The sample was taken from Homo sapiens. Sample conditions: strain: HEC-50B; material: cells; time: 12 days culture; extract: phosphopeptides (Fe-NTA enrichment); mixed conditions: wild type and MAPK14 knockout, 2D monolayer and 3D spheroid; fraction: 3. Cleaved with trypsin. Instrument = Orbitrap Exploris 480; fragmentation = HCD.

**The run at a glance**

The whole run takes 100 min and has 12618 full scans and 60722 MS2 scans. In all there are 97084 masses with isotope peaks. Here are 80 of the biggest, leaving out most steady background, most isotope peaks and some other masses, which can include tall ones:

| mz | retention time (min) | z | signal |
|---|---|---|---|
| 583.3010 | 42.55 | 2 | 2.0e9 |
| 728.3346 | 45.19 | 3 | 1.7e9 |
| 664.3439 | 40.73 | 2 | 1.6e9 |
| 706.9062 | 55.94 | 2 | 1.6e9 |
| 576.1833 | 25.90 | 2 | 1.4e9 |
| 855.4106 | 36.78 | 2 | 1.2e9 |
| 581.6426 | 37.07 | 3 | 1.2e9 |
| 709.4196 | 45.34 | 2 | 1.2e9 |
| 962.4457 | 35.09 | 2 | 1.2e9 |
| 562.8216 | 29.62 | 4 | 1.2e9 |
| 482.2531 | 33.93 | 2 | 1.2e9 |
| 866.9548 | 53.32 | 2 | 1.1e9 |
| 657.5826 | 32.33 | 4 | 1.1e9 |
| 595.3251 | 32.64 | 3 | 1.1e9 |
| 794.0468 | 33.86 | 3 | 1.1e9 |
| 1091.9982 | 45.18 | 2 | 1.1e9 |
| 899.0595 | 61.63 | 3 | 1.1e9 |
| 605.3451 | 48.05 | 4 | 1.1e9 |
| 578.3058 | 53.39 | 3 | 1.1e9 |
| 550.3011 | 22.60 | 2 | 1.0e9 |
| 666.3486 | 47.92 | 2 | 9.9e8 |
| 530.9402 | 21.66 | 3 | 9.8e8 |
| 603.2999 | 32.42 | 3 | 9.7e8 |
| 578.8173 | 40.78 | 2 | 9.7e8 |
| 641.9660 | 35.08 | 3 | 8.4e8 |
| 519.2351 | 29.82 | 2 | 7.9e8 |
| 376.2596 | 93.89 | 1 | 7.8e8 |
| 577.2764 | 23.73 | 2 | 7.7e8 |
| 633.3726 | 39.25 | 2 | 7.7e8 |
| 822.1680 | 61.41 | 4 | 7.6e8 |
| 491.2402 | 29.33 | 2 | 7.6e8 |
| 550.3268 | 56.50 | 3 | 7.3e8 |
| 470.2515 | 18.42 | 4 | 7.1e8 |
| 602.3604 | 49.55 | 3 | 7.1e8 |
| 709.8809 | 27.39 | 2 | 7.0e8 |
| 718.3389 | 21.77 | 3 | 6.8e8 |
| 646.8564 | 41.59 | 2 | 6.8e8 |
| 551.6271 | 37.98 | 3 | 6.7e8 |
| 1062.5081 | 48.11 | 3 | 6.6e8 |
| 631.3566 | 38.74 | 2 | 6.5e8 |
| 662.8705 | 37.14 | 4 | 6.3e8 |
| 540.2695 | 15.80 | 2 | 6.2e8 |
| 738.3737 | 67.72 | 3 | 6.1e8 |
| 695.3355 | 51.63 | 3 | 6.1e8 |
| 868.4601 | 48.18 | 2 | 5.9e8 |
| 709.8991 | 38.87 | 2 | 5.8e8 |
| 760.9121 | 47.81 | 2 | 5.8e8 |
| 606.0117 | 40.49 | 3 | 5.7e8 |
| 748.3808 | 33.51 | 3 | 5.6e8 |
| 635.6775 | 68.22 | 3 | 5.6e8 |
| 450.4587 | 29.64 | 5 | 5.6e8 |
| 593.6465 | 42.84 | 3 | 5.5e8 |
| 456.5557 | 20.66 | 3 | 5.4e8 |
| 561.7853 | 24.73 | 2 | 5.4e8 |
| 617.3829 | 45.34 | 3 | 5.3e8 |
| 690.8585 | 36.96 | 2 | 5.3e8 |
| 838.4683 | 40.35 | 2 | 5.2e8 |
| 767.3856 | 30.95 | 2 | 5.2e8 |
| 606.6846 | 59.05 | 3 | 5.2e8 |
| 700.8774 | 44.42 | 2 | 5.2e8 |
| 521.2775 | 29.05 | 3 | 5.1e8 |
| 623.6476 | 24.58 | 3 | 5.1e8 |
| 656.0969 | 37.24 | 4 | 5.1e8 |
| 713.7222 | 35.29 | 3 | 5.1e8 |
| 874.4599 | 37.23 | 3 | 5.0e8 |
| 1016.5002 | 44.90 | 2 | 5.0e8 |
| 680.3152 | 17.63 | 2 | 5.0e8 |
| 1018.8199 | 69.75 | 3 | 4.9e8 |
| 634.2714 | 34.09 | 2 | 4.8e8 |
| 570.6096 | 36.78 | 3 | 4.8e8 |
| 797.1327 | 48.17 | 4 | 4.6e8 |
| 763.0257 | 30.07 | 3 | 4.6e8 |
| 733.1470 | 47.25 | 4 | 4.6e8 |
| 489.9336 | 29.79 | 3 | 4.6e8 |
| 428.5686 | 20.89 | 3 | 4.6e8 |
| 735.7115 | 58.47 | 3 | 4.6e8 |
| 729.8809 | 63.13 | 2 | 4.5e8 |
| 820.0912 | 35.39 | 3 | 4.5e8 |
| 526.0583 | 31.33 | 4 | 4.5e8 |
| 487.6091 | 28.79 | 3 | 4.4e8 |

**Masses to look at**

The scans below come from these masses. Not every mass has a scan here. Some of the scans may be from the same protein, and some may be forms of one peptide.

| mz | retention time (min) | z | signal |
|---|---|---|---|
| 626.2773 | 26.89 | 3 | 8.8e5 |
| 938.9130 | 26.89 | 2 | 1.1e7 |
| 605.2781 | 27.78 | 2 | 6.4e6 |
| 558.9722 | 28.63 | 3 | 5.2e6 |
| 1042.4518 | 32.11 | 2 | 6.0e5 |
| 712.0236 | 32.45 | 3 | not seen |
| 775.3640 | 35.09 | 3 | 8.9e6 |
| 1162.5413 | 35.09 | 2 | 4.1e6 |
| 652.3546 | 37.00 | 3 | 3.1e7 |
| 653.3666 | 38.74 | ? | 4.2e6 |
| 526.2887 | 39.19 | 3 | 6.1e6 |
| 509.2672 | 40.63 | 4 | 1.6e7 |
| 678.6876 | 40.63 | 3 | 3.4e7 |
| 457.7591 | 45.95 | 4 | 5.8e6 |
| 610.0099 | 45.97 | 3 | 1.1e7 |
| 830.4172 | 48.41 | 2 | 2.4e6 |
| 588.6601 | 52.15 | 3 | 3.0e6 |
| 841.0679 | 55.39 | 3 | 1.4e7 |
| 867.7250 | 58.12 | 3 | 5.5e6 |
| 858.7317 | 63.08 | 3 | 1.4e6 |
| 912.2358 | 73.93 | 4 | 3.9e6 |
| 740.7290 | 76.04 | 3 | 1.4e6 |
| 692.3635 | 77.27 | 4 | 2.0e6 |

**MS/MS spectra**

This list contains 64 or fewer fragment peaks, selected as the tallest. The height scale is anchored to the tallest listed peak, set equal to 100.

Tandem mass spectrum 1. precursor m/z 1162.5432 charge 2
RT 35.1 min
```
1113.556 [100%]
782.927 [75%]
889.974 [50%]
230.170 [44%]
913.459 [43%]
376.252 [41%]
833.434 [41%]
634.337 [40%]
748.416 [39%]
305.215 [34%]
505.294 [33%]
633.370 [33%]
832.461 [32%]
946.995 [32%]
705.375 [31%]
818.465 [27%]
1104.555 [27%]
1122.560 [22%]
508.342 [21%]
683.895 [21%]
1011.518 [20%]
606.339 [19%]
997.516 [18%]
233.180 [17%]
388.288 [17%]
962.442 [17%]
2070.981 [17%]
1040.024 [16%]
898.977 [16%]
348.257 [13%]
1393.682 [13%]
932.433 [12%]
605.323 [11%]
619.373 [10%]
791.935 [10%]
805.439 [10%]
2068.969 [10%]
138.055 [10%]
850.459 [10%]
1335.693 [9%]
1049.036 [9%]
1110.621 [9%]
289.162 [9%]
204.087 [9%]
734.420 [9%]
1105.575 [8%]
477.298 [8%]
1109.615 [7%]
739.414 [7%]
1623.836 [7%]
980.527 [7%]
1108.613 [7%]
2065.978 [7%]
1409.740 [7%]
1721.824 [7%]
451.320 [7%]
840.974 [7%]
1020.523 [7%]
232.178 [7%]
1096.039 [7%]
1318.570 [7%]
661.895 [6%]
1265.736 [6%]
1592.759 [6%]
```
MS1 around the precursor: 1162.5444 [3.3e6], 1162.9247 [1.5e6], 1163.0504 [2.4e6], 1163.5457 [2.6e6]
Peak labels: 376.25: b1+ +(+304.21)-A, 505.29: b2+ +E, 634.34: b3+ +E, 705.38: b4+ +A, 833.43: b5+ +Q, 1265.74: b6+ +K(+304.21), 683.90: b7++ +T, 748.42: b8++ +E, 1393.68: y10-H3PO4+, 1721.82: y13-H3PO4+, 739.41: b8-H2O++, 782.93: b9-H3PO4++, 832.46: b10-H3PO4++, 889.97: b11-H3PO4++, 947.00: b12-H3PO4++, 1011.52: b13-H3PO4++, 1040.02: b14-H3PO4++, 348.26: a1+, 477.30: a2+, 606.34: a3+, 805.44: a5+, 1113.56: precursor-H3PO4++, 305.22: intact tag
Top hit: (+304.21)-AEEAQK(+304.21)TES(+79.97)VDNEGE, probability 98%

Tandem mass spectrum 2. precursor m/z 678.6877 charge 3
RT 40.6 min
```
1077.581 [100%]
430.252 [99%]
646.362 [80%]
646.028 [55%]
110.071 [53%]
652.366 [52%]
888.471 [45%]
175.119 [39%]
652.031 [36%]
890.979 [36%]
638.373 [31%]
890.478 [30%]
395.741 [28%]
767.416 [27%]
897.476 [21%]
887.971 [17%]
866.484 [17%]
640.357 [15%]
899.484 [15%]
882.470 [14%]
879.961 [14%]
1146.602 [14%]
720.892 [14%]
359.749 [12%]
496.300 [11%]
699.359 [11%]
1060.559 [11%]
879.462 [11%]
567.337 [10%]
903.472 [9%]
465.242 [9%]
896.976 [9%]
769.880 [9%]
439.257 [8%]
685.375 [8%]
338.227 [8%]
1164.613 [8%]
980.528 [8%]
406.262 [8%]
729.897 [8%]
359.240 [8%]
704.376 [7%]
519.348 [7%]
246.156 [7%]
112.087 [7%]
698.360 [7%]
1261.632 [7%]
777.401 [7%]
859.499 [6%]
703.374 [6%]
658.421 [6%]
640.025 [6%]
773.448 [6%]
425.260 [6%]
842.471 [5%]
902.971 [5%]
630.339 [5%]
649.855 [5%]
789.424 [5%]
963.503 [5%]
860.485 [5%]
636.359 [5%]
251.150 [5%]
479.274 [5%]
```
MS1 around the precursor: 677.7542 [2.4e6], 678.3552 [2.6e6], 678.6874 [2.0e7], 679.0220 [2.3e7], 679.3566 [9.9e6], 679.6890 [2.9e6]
Peak labels: 175.12: y1+ +R, 246.16: y2+ +A, 359.24: y3+ +L, 496.30: y4+ +H, 567.34: y5+ +A, 638.37: y6+ +A, 767.42: y7+ +E, 866.48: y8+ +V, 980.53: y9+ +N, 1077.58: y10+ +P, 406.26: b1+ +(+304.21)-T, 519.35: b2+ +L, 338.23: b3++ +R, 395.74: b4++ +D, 769.88: b11++, 479.27: y4-NH3+, 963.50: y9-NH3+, 1060.56: y10-NH3+, 1146.60: y11-H3PO4+, 1261.63: y12-H3PO4+, 658.42: b3-NH3+, 773.45: b4-NH3+, 859.50: b5-H3PO4+, 430.25: b5-H3PO4++, 649.86: b9-H3PO4++, 685.38: b10-H3PO4++, 720.89: b11-H3PO4++, 789.42: b12-H3PO4++, 646.03: precursor-H3PO4+++, 251.15: int. HL, 110.07: immonium H, 112.09: immonium R-NH3, 646.36: precursor-H3PO4+++ M+1
Top hit: (+304.21)-TLRDS(+79.97)PNVEAAHLAR, probability 99%

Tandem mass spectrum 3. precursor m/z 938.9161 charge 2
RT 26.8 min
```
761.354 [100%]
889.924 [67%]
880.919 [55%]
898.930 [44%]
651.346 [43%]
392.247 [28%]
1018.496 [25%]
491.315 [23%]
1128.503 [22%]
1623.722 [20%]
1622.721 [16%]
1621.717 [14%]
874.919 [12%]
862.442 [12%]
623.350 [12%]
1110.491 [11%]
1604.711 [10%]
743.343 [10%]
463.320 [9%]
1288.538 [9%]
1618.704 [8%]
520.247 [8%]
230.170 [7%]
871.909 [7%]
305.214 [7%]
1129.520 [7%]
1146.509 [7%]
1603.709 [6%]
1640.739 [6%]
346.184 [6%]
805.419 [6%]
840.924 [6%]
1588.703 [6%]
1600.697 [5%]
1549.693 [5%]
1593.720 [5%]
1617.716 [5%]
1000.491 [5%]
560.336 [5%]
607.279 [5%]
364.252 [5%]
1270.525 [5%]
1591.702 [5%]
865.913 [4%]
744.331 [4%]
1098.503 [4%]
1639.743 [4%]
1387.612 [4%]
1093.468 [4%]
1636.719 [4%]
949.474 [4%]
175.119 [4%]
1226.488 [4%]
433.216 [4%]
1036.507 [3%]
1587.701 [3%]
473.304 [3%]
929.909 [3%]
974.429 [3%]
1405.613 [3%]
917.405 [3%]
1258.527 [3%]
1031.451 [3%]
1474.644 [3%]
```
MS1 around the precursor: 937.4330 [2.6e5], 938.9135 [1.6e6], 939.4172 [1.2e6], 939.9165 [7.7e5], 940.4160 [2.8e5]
Peak labels: 175.12: y1+ +R, 346.18: y4+ +GGG, 433.22: y5+ +S, 520.25: y6+ +S, 607.28: y7+ +S, 761.35: y9+ +PG, 1226.49: y14+, 392.25: b1+ +(+304.21)-S, 491.32: b2+ +V, 651.35: b3+ +C(+57.02), 805.42: b5+ +PG, 862.44: b6+ +G, 949.47: b7+ +S, 743.34: y9-H2O+, 744.33: y9-NH3+, 917.41: y11-H3PO4+, 974.43: y12-H3PO4+, 1031.45: y13-H3PO4+, 1128.50: y14-H3PO4+, 1288.54: y15-H3PO4+, 1387.61: y16-H3PO4+, 473.30: b2-H2O+, 1018.50: b8-H3PO4+, 364.25: a1+, 463.32: a2+, 623.35: a3+, 889.92: precursor-H3PO4++, 929.91: precursor-H2O++, 305.21: intact tag
Top hit: (+304.21)-SVC(+57.02)PGGSS(+79.97)PGSSSGGGR, probability 98%

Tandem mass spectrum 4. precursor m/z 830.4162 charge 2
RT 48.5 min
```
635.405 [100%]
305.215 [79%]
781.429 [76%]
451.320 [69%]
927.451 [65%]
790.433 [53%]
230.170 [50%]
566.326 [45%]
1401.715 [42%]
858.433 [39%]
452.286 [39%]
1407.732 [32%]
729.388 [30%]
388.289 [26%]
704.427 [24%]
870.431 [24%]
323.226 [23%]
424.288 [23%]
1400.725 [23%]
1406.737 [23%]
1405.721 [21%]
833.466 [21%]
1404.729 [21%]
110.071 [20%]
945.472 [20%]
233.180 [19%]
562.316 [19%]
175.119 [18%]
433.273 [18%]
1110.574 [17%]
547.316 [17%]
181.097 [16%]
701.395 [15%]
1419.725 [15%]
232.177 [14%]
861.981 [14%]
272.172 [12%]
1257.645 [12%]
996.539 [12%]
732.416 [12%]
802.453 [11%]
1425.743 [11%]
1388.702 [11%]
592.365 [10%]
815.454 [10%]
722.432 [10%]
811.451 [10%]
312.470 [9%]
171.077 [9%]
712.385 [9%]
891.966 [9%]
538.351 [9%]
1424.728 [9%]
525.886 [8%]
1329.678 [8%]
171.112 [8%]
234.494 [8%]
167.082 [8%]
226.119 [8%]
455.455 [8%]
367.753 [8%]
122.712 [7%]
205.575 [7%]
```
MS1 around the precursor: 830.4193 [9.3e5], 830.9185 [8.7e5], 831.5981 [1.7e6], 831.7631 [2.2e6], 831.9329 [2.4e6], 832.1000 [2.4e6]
Peak labels: 451.32: y1+ +K(+304.21), 538.35: y2+ +S, 635.41: y3+ +P, 452.29: b1+ +(+304.21)-F, 566.33: b2+ +N, 729.39: b3+ +Y, 858.43: b4+ +E, 704.43: y4-H3PO4+, 833.47: y5-H3PO4+, 996.54: y6-H3PO4+, 1110.57: y7-H3PO4+, 927.45: b5-H3PO4+, 424.29: a1+, 701.40: a3+, 781.43: precursor-H3PO4++, 305.22: intact tag
Top hit: (+304.21)-FNYES(+79.97)PSK(+304.21), probability 99%

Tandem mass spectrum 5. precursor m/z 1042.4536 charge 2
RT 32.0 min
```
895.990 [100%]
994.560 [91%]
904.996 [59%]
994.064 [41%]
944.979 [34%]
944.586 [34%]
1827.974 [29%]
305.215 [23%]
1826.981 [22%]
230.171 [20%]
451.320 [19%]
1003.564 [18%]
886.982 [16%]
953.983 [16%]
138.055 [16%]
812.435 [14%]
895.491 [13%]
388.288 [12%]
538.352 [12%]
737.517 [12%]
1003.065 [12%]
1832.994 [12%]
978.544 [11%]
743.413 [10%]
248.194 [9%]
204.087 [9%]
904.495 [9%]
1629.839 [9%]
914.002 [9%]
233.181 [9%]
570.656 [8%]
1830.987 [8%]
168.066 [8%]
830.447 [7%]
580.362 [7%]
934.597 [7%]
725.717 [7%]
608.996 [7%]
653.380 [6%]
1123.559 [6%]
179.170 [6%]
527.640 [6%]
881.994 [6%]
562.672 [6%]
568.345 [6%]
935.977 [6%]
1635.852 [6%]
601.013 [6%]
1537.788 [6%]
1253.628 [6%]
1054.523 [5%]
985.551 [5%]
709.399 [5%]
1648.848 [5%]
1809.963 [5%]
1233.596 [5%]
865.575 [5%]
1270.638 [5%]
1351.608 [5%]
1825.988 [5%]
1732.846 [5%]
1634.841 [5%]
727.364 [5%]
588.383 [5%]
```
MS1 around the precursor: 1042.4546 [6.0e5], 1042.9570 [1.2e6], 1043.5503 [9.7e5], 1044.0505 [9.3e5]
Peak labels: 451.32: y1+ +K(+304.21), 580.36: y2+ +E, 709.40: y3+ +E, 1233.60: y7+, 305.22: intact tag
Top hit: (+42.01)-DNRNT(+79.97)QMYTEEEK(+304.21), probability 40%; (+42.01)-DNRNTQMY(+79.97)TEEEK(+304.21), probability 10%
Same sequence; the site is what is uncertain.

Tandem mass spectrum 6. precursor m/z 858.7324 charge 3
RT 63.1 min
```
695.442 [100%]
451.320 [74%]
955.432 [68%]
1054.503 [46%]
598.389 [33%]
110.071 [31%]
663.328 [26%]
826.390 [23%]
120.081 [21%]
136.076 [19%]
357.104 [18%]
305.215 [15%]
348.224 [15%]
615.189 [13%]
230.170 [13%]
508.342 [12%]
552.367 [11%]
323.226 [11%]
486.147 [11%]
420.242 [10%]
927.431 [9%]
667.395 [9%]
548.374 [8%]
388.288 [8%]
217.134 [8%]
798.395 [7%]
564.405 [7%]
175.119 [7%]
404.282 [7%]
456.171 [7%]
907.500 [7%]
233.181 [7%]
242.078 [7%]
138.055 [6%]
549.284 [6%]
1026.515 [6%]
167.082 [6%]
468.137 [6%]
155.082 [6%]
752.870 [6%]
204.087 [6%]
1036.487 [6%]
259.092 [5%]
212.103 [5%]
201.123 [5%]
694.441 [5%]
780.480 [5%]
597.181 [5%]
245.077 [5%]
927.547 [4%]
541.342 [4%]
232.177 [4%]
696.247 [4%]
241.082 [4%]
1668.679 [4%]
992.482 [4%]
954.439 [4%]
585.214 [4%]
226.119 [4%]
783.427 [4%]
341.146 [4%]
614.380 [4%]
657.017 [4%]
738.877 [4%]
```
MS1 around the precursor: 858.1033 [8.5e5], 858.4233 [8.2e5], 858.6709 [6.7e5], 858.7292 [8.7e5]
Peak labels: 451.32: y1+ +K(+304.21), 598.39: y2+ +F, 695.44: y3+ +P, 348.22: y3++, 420.24: b1+ +(+304.21)-D, 549.28: b2+ +E, 663.33: b3+ +N, 826.39: b4+ +Y, 955.43: b5+ +E, 1054.50: b6+ +V, 1036.49: b6-H2O+, 1668.68: b12-H3PO4+, 798.40: a4+, 241.08: int. EE-H2O, 245.08: int. DE, 259.09: int. EE, 120.08: immonium F, 136.08: immonium Y, 305.22: intact tag
Top hit: (+304.21)-DENYEVGS(+79.97)DDEEIPFK(+304.21), probability 99%

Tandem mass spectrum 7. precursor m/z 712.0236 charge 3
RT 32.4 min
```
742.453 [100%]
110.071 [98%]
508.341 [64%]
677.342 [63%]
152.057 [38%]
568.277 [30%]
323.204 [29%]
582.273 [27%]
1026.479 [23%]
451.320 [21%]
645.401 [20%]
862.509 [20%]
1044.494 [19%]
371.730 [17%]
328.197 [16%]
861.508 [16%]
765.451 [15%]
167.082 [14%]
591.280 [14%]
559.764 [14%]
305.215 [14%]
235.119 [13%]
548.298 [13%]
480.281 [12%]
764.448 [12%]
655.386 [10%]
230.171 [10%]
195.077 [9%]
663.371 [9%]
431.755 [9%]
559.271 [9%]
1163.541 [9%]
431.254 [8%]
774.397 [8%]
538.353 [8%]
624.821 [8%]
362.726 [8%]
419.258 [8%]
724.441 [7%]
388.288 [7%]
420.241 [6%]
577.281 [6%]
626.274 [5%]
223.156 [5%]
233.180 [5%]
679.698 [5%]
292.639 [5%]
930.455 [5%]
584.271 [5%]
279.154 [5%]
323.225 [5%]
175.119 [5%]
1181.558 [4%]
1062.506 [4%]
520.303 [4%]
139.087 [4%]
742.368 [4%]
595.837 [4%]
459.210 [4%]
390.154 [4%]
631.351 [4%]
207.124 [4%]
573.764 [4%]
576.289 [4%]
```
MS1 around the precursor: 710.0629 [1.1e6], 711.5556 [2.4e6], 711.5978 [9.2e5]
Peak labels: 451.32: y1+ +K(+304.21), 508.34: y2+ +G, 645.40: y3+ +H, 323.20: y3++, 742.45: y4+ +P, 371.73: y4++, 419.26: b1+ +(+304.21)-N, 548.30: b2+ +E, 677.34: b3+ +E, 774.40: b4+ +P, 724.44: y4-H2O+, 930.46: b6-H3PO4+, 1044.49: b7-H3PO4+, 1181.56: b8-H3PO4+, 591.28: b8-H3PO4++, 520.30: a2+, 207.12: int. PH-CO, 235.12: int. PH, 110.07: immonium H, 305.22: intact tag
Top hit: (+304.21)-NEEPSS(+79.97)NHIPHGK(+304.21), probability 55%; (+304.21)-NEEPS(+79.97)SNHIPHGK(+304.21), probability 40%
Same sequence; the site is what is uncertain.

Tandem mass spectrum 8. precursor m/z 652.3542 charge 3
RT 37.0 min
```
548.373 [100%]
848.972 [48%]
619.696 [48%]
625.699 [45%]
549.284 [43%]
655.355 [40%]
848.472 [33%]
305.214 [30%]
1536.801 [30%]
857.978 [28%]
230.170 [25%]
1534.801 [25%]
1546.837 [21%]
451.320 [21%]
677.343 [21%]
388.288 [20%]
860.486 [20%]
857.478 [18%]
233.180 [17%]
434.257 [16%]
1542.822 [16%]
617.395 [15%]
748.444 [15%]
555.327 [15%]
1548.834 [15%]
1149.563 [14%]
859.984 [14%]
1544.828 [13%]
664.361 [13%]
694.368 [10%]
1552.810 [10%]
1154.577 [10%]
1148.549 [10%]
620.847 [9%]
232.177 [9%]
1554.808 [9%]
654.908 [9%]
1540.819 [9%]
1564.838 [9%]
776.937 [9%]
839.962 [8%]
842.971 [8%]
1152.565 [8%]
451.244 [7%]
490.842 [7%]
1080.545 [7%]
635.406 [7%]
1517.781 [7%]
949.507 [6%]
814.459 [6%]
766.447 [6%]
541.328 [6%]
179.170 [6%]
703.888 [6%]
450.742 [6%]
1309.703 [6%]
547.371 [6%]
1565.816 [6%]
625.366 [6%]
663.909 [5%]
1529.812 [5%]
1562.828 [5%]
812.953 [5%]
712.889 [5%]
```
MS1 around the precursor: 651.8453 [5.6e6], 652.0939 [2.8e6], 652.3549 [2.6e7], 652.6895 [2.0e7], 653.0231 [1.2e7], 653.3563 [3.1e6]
Peak labels: 451.32: y1+ +K(+304.21), 548.37: y2+ +P, 703.89: y6++, 434.26: b1+ +(+304.21)-E, 549.28: b2+ +D, 677.34: b3+ +Q, 555.33: b4++ +K(+304.21), 620.85: b5++ +M, 617.40: y3-H3PO4+, 654.91: y6-H3PO4++, 1309.70: b6-H3PO4+, 655.36: b6-H3PO4++, 619.70: precursor-H3PO4+++, 305.21: intact tag
Top hit: (+304.21)-EDQK(+304.21)MS(+79.97)PK(+304.21), probability 99%

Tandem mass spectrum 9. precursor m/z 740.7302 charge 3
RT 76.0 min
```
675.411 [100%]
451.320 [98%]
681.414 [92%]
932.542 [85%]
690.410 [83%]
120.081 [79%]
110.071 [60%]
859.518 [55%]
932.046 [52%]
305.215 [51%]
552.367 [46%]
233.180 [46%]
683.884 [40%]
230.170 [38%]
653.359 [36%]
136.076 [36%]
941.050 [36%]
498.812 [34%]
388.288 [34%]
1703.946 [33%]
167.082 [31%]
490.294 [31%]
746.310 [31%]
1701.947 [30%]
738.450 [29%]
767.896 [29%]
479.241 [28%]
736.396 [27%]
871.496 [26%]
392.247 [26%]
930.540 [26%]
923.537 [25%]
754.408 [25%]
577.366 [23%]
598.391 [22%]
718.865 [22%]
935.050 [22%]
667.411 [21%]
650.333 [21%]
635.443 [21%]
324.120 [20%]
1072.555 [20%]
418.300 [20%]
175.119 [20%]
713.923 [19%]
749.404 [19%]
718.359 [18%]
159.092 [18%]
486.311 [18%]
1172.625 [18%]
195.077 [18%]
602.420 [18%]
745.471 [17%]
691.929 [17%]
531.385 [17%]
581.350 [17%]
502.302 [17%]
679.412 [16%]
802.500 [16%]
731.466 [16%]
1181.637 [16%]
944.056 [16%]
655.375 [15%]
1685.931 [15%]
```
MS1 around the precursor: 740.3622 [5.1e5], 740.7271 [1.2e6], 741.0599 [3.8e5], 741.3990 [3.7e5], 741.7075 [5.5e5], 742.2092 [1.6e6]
Peak labels: 451.32: y1+ +K(+304.21), 552.37: y2+ +T, 738.45: y3+ +W, 418.30: b1+ +(+304.21)-L, 531.39: b2+ +L, 602.42: b3+ +A, 731.47: b4+ +E, 802.50: b5+ +A, 859.52: b6+ +G, 159.09: immonium W, 305.22: intact tag
Top hit: (+304.21)-LLAEAGMPS(+79.97)PEWTK(+304.21) at M+2, probability 90%

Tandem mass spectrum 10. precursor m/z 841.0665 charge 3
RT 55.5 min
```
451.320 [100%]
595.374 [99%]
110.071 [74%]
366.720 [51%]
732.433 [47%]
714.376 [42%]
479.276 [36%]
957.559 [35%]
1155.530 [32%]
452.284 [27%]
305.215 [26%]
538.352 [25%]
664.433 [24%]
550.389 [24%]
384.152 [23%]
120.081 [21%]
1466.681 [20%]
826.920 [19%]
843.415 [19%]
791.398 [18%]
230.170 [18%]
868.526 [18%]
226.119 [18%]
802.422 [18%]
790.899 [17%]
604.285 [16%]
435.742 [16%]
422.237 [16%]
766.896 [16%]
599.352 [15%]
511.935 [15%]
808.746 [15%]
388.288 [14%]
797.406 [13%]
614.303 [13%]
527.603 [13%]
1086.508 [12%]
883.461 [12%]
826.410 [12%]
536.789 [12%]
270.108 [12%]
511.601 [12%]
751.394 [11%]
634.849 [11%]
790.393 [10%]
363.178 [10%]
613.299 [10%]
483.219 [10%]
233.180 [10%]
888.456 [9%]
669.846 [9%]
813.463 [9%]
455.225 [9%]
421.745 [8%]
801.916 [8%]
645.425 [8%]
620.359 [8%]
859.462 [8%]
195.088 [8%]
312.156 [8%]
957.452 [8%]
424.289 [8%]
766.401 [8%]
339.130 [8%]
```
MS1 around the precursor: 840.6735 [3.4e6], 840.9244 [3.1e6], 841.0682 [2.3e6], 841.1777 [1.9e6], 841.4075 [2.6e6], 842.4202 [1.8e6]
Peak labels: 451.32: y1+ +K(+304.21), 538.35: y2+ +S, 595.37: y3+ +G, 732.43: y4+ +H, 366.72: y4++, 479.28: y6++ +PQ, 536.79: y7++ +D, 634.85: y9++ +PV, 452.28: b1+ +(+304.21)-F, 599.35: b2+ +F, 714.38: b3+ +D, 843.42: b4+ +E, 1086.51: b6+ +NE, 421.75: y5-H2O++, 422.24: y5-NH3++, 790.90: y12-H3PO4++, 1155.53: b7-H3PO4+, 1466.68: b10-H3PO4+, 424.29: a1+, 195.09: int. HG, 226.12: int. PQ, 312.16: int. PVD, 363.18: int. PQH, 110.07: immonium H, 120.08: immonium F, 305.22: intact tag, 791.40: y12-H3PO4++ M+1
Top hit: (+304.21)-FFDENES(+79.97)PVDPQHGSK(+304.21), probability 99%

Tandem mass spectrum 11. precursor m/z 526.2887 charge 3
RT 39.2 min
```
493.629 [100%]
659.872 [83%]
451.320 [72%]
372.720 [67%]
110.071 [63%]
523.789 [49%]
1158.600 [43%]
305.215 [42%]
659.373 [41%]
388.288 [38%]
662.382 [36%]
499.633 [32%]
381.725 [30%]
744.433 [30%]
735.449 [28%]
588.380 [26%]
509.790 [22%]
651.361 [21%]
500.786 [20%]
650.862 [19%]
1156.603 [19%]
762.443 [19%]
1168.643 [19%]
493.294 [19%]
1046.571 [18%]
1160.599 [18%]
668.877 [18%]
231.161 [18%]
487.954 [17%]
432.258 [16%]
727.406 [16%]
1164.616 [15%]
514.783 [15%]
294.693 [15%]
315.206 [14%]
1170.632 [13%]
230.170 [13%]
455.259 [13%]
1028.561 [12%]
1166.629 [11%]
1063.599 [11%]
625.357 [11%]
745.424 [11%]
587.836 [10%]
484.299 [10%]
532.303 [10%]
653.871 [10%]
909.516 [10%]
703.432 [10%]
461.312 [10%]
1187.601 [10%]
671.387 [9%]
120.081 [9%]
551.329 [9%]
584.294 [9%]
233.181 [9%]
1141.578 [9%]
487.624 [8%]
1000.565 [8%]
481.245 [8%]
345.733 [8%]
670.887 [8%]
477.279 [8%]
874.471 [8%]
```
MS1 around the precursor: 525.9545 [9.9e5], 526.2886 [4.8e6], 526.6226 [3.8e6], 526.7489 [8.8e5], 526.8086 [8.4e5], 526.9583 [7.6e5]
Peak labels: 451.32: y1+ +K(+304.21), 588.38: y2+ +H, 294.69: y2++, 735.45: y3+ +F, 461.31: b1+ +(+304.21)-R, 231.16: b1++, 509.79: y6-H3PO4++, 315.21: b3-H3PO4++, 744.43: b4-H3PO4+, 372.72: b4-H3PO4++, 1028.56: b6-H3PO4+, 514.78: b6-H3PO4++, 493.63: precursor-H3PO4+++, 110.07: immonium H, 120.08: immonium F, 305.22: intact tag
Top hit: (+304.21)-RVS(+79.97)DFHK(+304.21), probability 99%

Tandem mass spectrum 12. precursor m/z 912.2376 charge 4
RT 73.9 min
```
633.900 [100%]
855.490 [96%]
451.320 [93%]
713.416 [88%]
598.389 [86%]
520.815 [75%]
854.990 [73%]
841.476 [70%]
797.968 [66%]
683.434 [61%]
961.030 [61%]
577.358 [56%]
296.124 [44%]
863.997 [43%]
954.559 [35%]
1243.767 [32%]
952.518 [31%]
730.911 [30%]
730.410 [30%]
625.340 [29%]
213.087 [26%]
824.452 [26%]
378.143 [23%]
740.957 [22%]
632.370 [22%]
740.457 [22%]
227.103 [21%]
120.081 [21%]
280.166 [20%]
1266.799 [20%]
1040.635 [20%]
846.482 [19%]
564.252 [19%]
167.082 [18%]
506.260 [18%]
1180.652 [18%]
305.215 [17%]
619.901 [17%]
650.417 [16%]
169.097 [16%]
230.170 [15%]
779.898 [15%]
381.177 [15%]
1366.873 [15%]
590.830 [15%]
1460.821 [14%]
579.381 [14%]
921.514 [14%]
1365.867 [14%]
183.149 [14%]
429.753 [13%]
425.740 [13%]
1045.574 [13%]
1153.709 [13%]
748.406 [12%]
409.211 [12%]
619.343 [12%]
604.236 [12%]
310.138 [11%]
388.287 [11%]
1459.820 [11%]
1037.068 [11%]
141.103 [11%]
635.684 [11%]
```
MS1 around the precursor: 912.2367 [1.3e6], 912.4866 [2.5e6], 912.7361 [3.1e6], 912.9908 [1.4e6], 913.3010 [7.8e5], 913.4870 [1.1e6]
Peak labels: 451.32: y1+ +K(+304.21), 598.39: y2+ +F, 713.42: y3+ +D, 841.48: y4+ +Q, 954.56: y5+ +L, 1180.65: y7+ +PE, 590.83: y7++, 520.82: b4++, 1153.71: b5+ +L, 577.36: b5++, 1266.80: b6+ +L, 633.90: b6++, 1365.87: b7+ +V, 683.43: b7++, 740.46: b8++ +N, 797.97: b9++ +D, 854.99: b10++ +N, 961.03: b12++ +PD, 824.45: y4-NH3+, 625.34: y8-H3PO4++, 1459.82: y10-H3PO4+, 730.41: y10-H3PO4++, 846.48: b10-NH3++, 952.52: b12-NH3++, 141.10: int. PA-CO, 169.10: int. PA, 213.09: int. PD, 227.10: int. PE, 310.14: int. PDP, 378.14: int. PLS(+79.97), 381.18: int. PDPA, 604.24: int. PLS(+79.97)PE, 120.08: immonium F, 305.22: intact tag, 730.91: y10-H3PO4++ M+1, 740.96: b8++ M+1, 855.49: b10++ M+1, 1366.87: b7+ M+1, 1460.82: y10-H3PO4+ M+1
Top hit: (+304.21)-SK(+304.21)TDLLVNDNPDPAPLS(+79.97)PELQDFK(+304.21), probability 99%

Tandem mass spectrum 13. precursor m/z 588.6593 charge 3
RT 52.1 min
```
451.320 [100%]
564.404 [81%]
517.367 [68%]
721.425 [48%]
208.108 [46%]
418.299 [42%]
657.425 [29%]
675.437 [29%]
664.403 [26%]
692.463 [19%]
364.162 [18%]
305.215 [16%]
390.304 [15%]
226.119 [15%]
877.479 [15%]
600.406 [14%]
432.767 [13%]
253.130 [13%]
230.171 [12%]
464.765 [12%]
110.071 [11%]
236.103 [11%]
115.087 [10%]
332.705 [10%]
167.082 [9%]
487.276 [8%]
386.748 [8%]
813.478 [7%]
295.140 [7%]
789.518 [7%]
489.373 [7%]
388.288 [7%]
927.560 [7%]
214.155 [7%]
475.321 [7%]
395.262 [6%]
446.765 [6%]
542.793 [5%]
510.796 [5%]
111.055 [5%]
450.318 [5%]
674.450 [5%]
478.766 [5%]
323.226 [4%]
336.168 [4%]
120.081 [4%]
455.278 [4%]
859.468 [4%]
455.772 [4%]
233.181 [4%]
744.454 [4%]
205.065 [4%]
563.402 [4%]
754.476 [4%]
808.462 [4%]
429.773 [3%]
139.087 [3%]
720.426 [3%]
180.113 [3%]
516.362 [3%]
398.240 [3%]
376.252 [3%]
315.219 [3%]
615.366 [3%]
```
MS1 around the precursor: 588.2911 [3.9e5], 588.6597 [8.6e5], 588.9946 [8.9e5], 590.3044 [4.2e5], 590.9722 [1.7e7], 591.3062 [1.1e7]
Peak labels: 451.32: y1+ +K(+304.21), 564.40: y2+ +L, 692.46: y3+ +Q, 789.52: y4+ +P, 395.26: y4++, 478.77: y5++ +S(+79.97), 418.30: b1+ +(+304.21)-L, 517.37: b2+ +V, 664.40: b3+ +M(+15.99), 721.43: b4+ +G, 808.46: b5+ +S, 674.45: y3-H2O+, 675.44: y3-NH3+, 386.75: y4-NH3++, 429.77: y5-H3PO4++, 600.41: b3-CH4SO+, 657.43: b4-CH4SO+, 744.45: b5-CH4SO+, 877.48: b6-H3PO4+, 390.30: a1+, 489.37: a2+, 205.07: int. M(+15.99)G, 226.12: int. PQ, 305.22: intact tag
Top hit: (+304.21)-LVM(+15.99)GSS(+79.97)PQLK(+304.21), probability 99%

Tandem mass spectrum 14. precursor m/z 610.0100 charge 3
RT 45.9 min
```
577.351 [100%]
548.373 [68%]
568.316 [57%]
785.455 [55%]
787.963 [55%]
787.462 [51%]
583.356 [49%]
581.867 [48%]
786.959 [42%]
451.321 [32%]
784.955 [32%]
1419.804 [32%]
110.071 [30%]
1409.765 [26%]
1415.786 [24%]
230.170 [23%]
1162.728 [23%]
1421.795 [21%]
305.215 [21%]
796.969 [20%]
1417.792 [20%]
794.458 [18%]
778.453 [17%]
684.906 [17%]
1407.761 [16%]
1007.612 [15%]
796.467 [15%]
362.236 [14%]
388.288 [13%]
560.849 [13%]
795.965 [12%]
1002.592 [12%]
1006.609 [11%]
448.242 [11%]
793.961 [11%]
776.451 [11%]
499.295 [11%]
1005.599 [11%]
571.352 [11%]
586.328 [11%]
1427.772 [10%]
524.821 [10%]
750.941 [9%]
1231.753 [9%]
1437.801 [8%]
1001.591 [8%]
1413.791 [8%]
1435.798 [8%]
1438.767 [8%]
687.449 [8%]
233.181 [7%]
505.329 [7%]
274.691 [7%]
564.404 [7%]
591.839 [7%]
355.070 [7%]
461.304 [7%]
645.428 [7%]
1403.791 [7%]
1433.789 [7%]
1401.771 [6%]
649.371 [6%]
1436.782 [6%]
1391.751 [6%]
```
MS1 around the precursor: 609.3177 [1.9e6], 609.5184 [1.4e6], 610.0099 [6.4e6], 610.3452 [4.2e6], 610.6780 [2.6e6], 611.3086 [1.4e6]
Peak labels: 451.32: y1+ +K(+304.21), 548.37: y2+ +P, 274.69: y2++, 1162.73: y7+, 581.87: y7++, 362.24: b1+ +(+304.21)-G, 499.30: b2+ +H, 687.45: y3-NH3+, 1231.75: y8-H3PO4+, 684.91: y9-H3PO4++, 568.32: b3-H3PO4+, 591.84: b8-H3PO4++, 577.35: precursor-H3PO4+++, 110.07: immonium H, 305.22: intact tag
Top hit: (+304.21)-GHS(+79.97)PFTLRPK(+304.21), probability 99%

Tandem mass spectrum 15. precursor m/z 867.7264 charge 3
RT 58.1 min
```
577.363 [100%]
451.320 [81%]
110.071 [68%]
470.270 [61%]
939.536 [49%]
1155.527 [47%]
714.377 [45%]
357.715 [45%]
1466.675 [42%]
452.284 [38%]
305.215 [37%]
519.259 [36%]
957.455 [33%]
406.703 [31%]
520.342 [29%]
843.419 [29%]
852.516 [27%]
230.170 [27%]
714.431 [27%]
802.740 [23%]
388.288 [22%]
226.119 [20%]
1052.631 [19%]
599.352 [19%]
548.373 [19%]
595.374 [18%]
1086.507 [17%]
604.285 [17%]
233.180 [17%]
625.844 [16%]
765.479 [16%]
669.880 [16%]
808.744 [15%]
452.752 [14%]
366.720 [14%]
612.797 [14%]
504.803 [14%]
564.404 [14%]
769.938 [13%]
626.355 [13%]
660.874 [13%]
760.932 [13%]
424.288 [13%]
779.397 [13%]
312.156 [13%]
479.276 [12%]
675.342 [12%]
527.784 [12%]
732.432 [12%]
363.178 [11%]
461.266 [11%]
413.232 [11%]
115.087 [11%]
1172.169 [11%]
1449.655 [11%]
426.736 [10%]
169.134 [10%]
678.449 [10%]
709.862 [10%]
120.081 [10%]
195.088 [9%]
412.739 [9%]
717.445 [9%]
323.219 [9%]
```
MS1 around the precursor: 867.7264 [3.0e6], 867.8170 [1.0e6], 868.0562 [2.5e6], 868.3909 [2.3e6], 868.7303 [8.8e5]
Relative to scan 10, the neutral mass is about 79.98 Da heavier. The peaks in common include that scan's b1+, b2+, b3+, b4+, b6+ and y1+. Shifted by that mass, divided by the ion's charge: that scan's y3+ to 675.34, y4++ to 406.70, y6++ to 519.26.
Peak labels: 451.32: y1+ +K(+304.21), 675.34: y3+ +GS(+79.97), 406.70: y4++ +H, 519.26: y6++ +PQ, 452.28: b1+ +(+304.21)-F, 599.35: b2+ +F, 714.38: b3+ +D, 843.42: b4+ +E, 1086.51: b6+ +NE, 520.34: y2-H3PO4+, 577.36: y3-H3PO4+, 357.72: y4-H3PO4++, 939.54: y6-H3PO4+, 470.27: y6-H3PO4++, 527.78: y7-H3PO4++, 625.84: y9-H3PO4++, 1155.53: b7-H3PO4+, 1466.68: b10-H3PO4+, 424.29: a1+, 195.09: int. HG, 226.12: int. PQ, 312.16: int. PVD, 363.18: int. PQH, 110.07: immonium H, 120.08: immonium F, 305.22: intact tag
Top hit: (+304.21)-FFDENES(+79.97)PVDPQHGS(+79.97)K(+304.21), probability 99%

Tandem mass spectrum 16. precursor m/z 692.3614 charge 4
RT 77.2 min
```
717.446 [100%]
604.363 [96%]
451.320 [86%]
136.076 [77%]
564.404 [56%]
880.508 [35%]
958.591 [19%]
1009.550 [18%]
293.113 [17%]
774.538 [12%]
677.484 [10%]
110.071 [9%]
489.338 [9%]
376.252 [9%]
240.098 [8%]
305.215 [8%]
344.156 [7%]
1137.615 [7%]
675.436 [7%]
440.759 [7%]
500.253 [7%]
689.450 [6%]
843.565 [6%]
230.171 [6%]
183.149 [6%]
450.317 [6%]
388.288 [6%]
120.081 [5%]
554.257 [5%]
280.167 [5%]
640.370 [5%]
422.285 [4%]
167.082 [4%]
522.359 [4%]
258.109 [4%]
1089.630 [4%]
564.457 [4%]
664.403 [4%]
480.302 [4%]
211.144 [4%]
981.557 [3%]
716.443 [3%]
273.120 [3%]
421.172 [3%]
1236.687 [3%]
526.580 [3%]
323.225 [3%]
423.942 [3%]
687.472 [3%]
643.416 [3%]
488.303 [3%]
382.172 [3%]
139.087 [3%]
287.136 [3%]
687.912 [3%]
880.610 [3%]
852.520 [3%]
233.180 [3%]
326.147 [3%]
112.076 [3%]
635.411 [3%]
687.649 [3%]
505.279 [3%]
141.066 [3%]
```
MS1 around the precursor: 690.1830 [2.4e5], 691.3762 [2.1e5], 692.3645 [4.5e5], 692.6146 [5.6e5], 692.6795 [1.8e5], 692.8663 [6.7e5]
Peak labels: 451.32: y1+ +K(+304.21), 564.40: y2+ +L, 677.48: y3+ +L, 774.54: y4+ +P, 376.25: b1+ +(+304.21)-A, 489.34: b2+ +I, 604.36: b3+ +D, 717.45: b4+ +I, 880.51: b5+ +Y, 1009.55: b6+ +E, 1137.62: b7+ +Q, 1236.69: b8+ +V, 843.57: y5-H3PO4+, 422.29: y5-H3PO4++, 958.59: y6-H3PO4+, 1089.63: y7-H3PO4+, 689.45: a4+, 852.52: a5+, 981.56: a6+, 183.15: int. PL-CO, 211.14: int. PL, 240.10: int. EQ-H2O, 258.11: int. EQ, 273.12: int. GTN, 287.14: int. TNA, 293.11: int. YE, 344.16: int. GTNA, 421.17: int. YEQ, 136.08: immonium Y, 305.22: intact tag
Top hit: (+304.21)-AIDIYEQVGTNAMDS(+79.97)PLLK(+304.21), probability 99%

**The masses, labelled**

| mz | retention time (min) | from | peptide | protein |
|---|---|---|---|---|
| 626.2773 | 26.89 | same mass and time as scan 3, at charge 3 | (+304.21)-SVC(+57.02)PGGSS(+79.97)PGSSSGGGR | SOWAHC |
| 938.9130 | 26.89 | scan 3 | (+304.21)-SVC(+57.02)PGGSS(+79.97)PGSSSGGGR | SOWAHC |
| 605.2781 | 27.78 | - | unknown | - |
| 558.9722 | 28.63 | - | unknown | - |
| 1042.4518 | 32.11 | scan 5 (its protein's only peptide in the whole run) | (+42.01)-DNRNT(+79.97)QMYTEEEK(+304.21) (only a guess) | SPATA21, if the peptide is right (rests on one peptide) |
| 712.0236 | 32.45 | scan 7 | (+304.21)-NEEPSS(+79.97)NHIPHGK(+304.21) (site uncertain) | GOLM2 |
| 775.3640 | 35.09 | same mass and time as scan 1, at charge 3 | (+304.21)-AEEAQK(+304.21)TES(+79.97)VDNEGE | HMGN3 |
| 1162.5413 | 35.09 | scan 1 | (+304.21)-AEEAQK(+304.21)TES(+79.97)VDNEGE | HMGN3 |
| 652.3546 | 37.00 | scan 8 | (+304.21)-EDQK(+304.21)MS(+79.97)PK(+304.21) | TRPS1 |
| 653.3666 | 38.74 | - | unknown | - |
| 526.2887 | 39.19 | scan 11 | (+304.21)-RVS(+79.97)DFHK(+304.21) | GOLM2 |
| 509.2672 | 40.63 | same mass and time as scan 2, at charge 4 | (+304.21)-TLRDS(+79.97)PNVEAAHLAR | TRPS1 |
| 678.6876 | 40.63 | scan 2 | (+304.21)-TLRDS(+79.97)PNVEAAHLAR | TRPS1 |
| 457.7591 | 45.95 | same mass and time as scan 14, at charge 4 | (+304.21)-GHS(+79.97)PFTLRPK(+304.21) | SOWAHC |
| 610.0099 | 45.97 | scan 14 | (+304.21)-GHS(+79.97)PFTLRPK(+304.21) | SOWAHC |
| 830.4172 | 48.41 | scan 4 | (+304.21)-FNYES(+79.97)PSK(+304.21) | TRPS1 |
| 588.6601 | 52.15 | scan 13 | (+304.21)-LVM(+15.99)GSS(+79.97)PQLK(+304.21) | SOWAHC |
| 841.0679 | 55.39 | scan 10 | (+304.21)-FFDENES(+79.97)PVDPQHGSK(+304.21) | GOLM2 |
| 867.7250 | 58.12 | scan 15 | (+304.21)-FFDENES(+79.97)PVDPQHGS(+79.97)K(+304.21) | GOLM2 |
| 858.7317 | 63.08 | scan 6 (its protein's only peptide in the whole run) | (+304.21)-DENYEVGS(+79.97)DDEEIPFK(+304.21) | RNF113A (rests on one peptide) |
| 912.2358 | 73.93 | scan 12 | (+304.21)-SK(+304.21)TDLLVNDNPDPAPLS(+79.97)PELQDFK(+304.21) | TRPS1 |
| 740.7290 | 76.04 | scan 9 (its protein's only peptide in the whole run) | (+304.21)-LLAEAGMPS(+79.97)PEWTK(+304.21) at M+2 | TRUB1 (rests on one peptide) |
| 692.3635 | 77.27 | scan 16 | (+304.21)-AIDIYEQVGTNAMDS(+79.97)PLLK(+304.21) | NAPA |

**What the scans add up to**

- Scans 2, 4, 8 and 12: 4 peptides of Zinc finger transcription factor Trps1 (TRPS1, Q9UHF7). These scans cover residues 86-93, 152-159, 200-223 and 826-840 of its 1281 residues.
- Scans 3, 13 and 14: 3 peptides of Ankyrin repeat domain-containing protein SOWAHC (SOWAHC, Q53LP3). These scans cover residues 208-217, 219-235 and 511-520 of its 525 residues.
- Scans 7, 10, 11 and 15: 3 peptides of Protein GOLM2 (GOLM2, Q6P4E1). These scans cover residues 228-240, 348-354 and 360-375 of its 436 residues.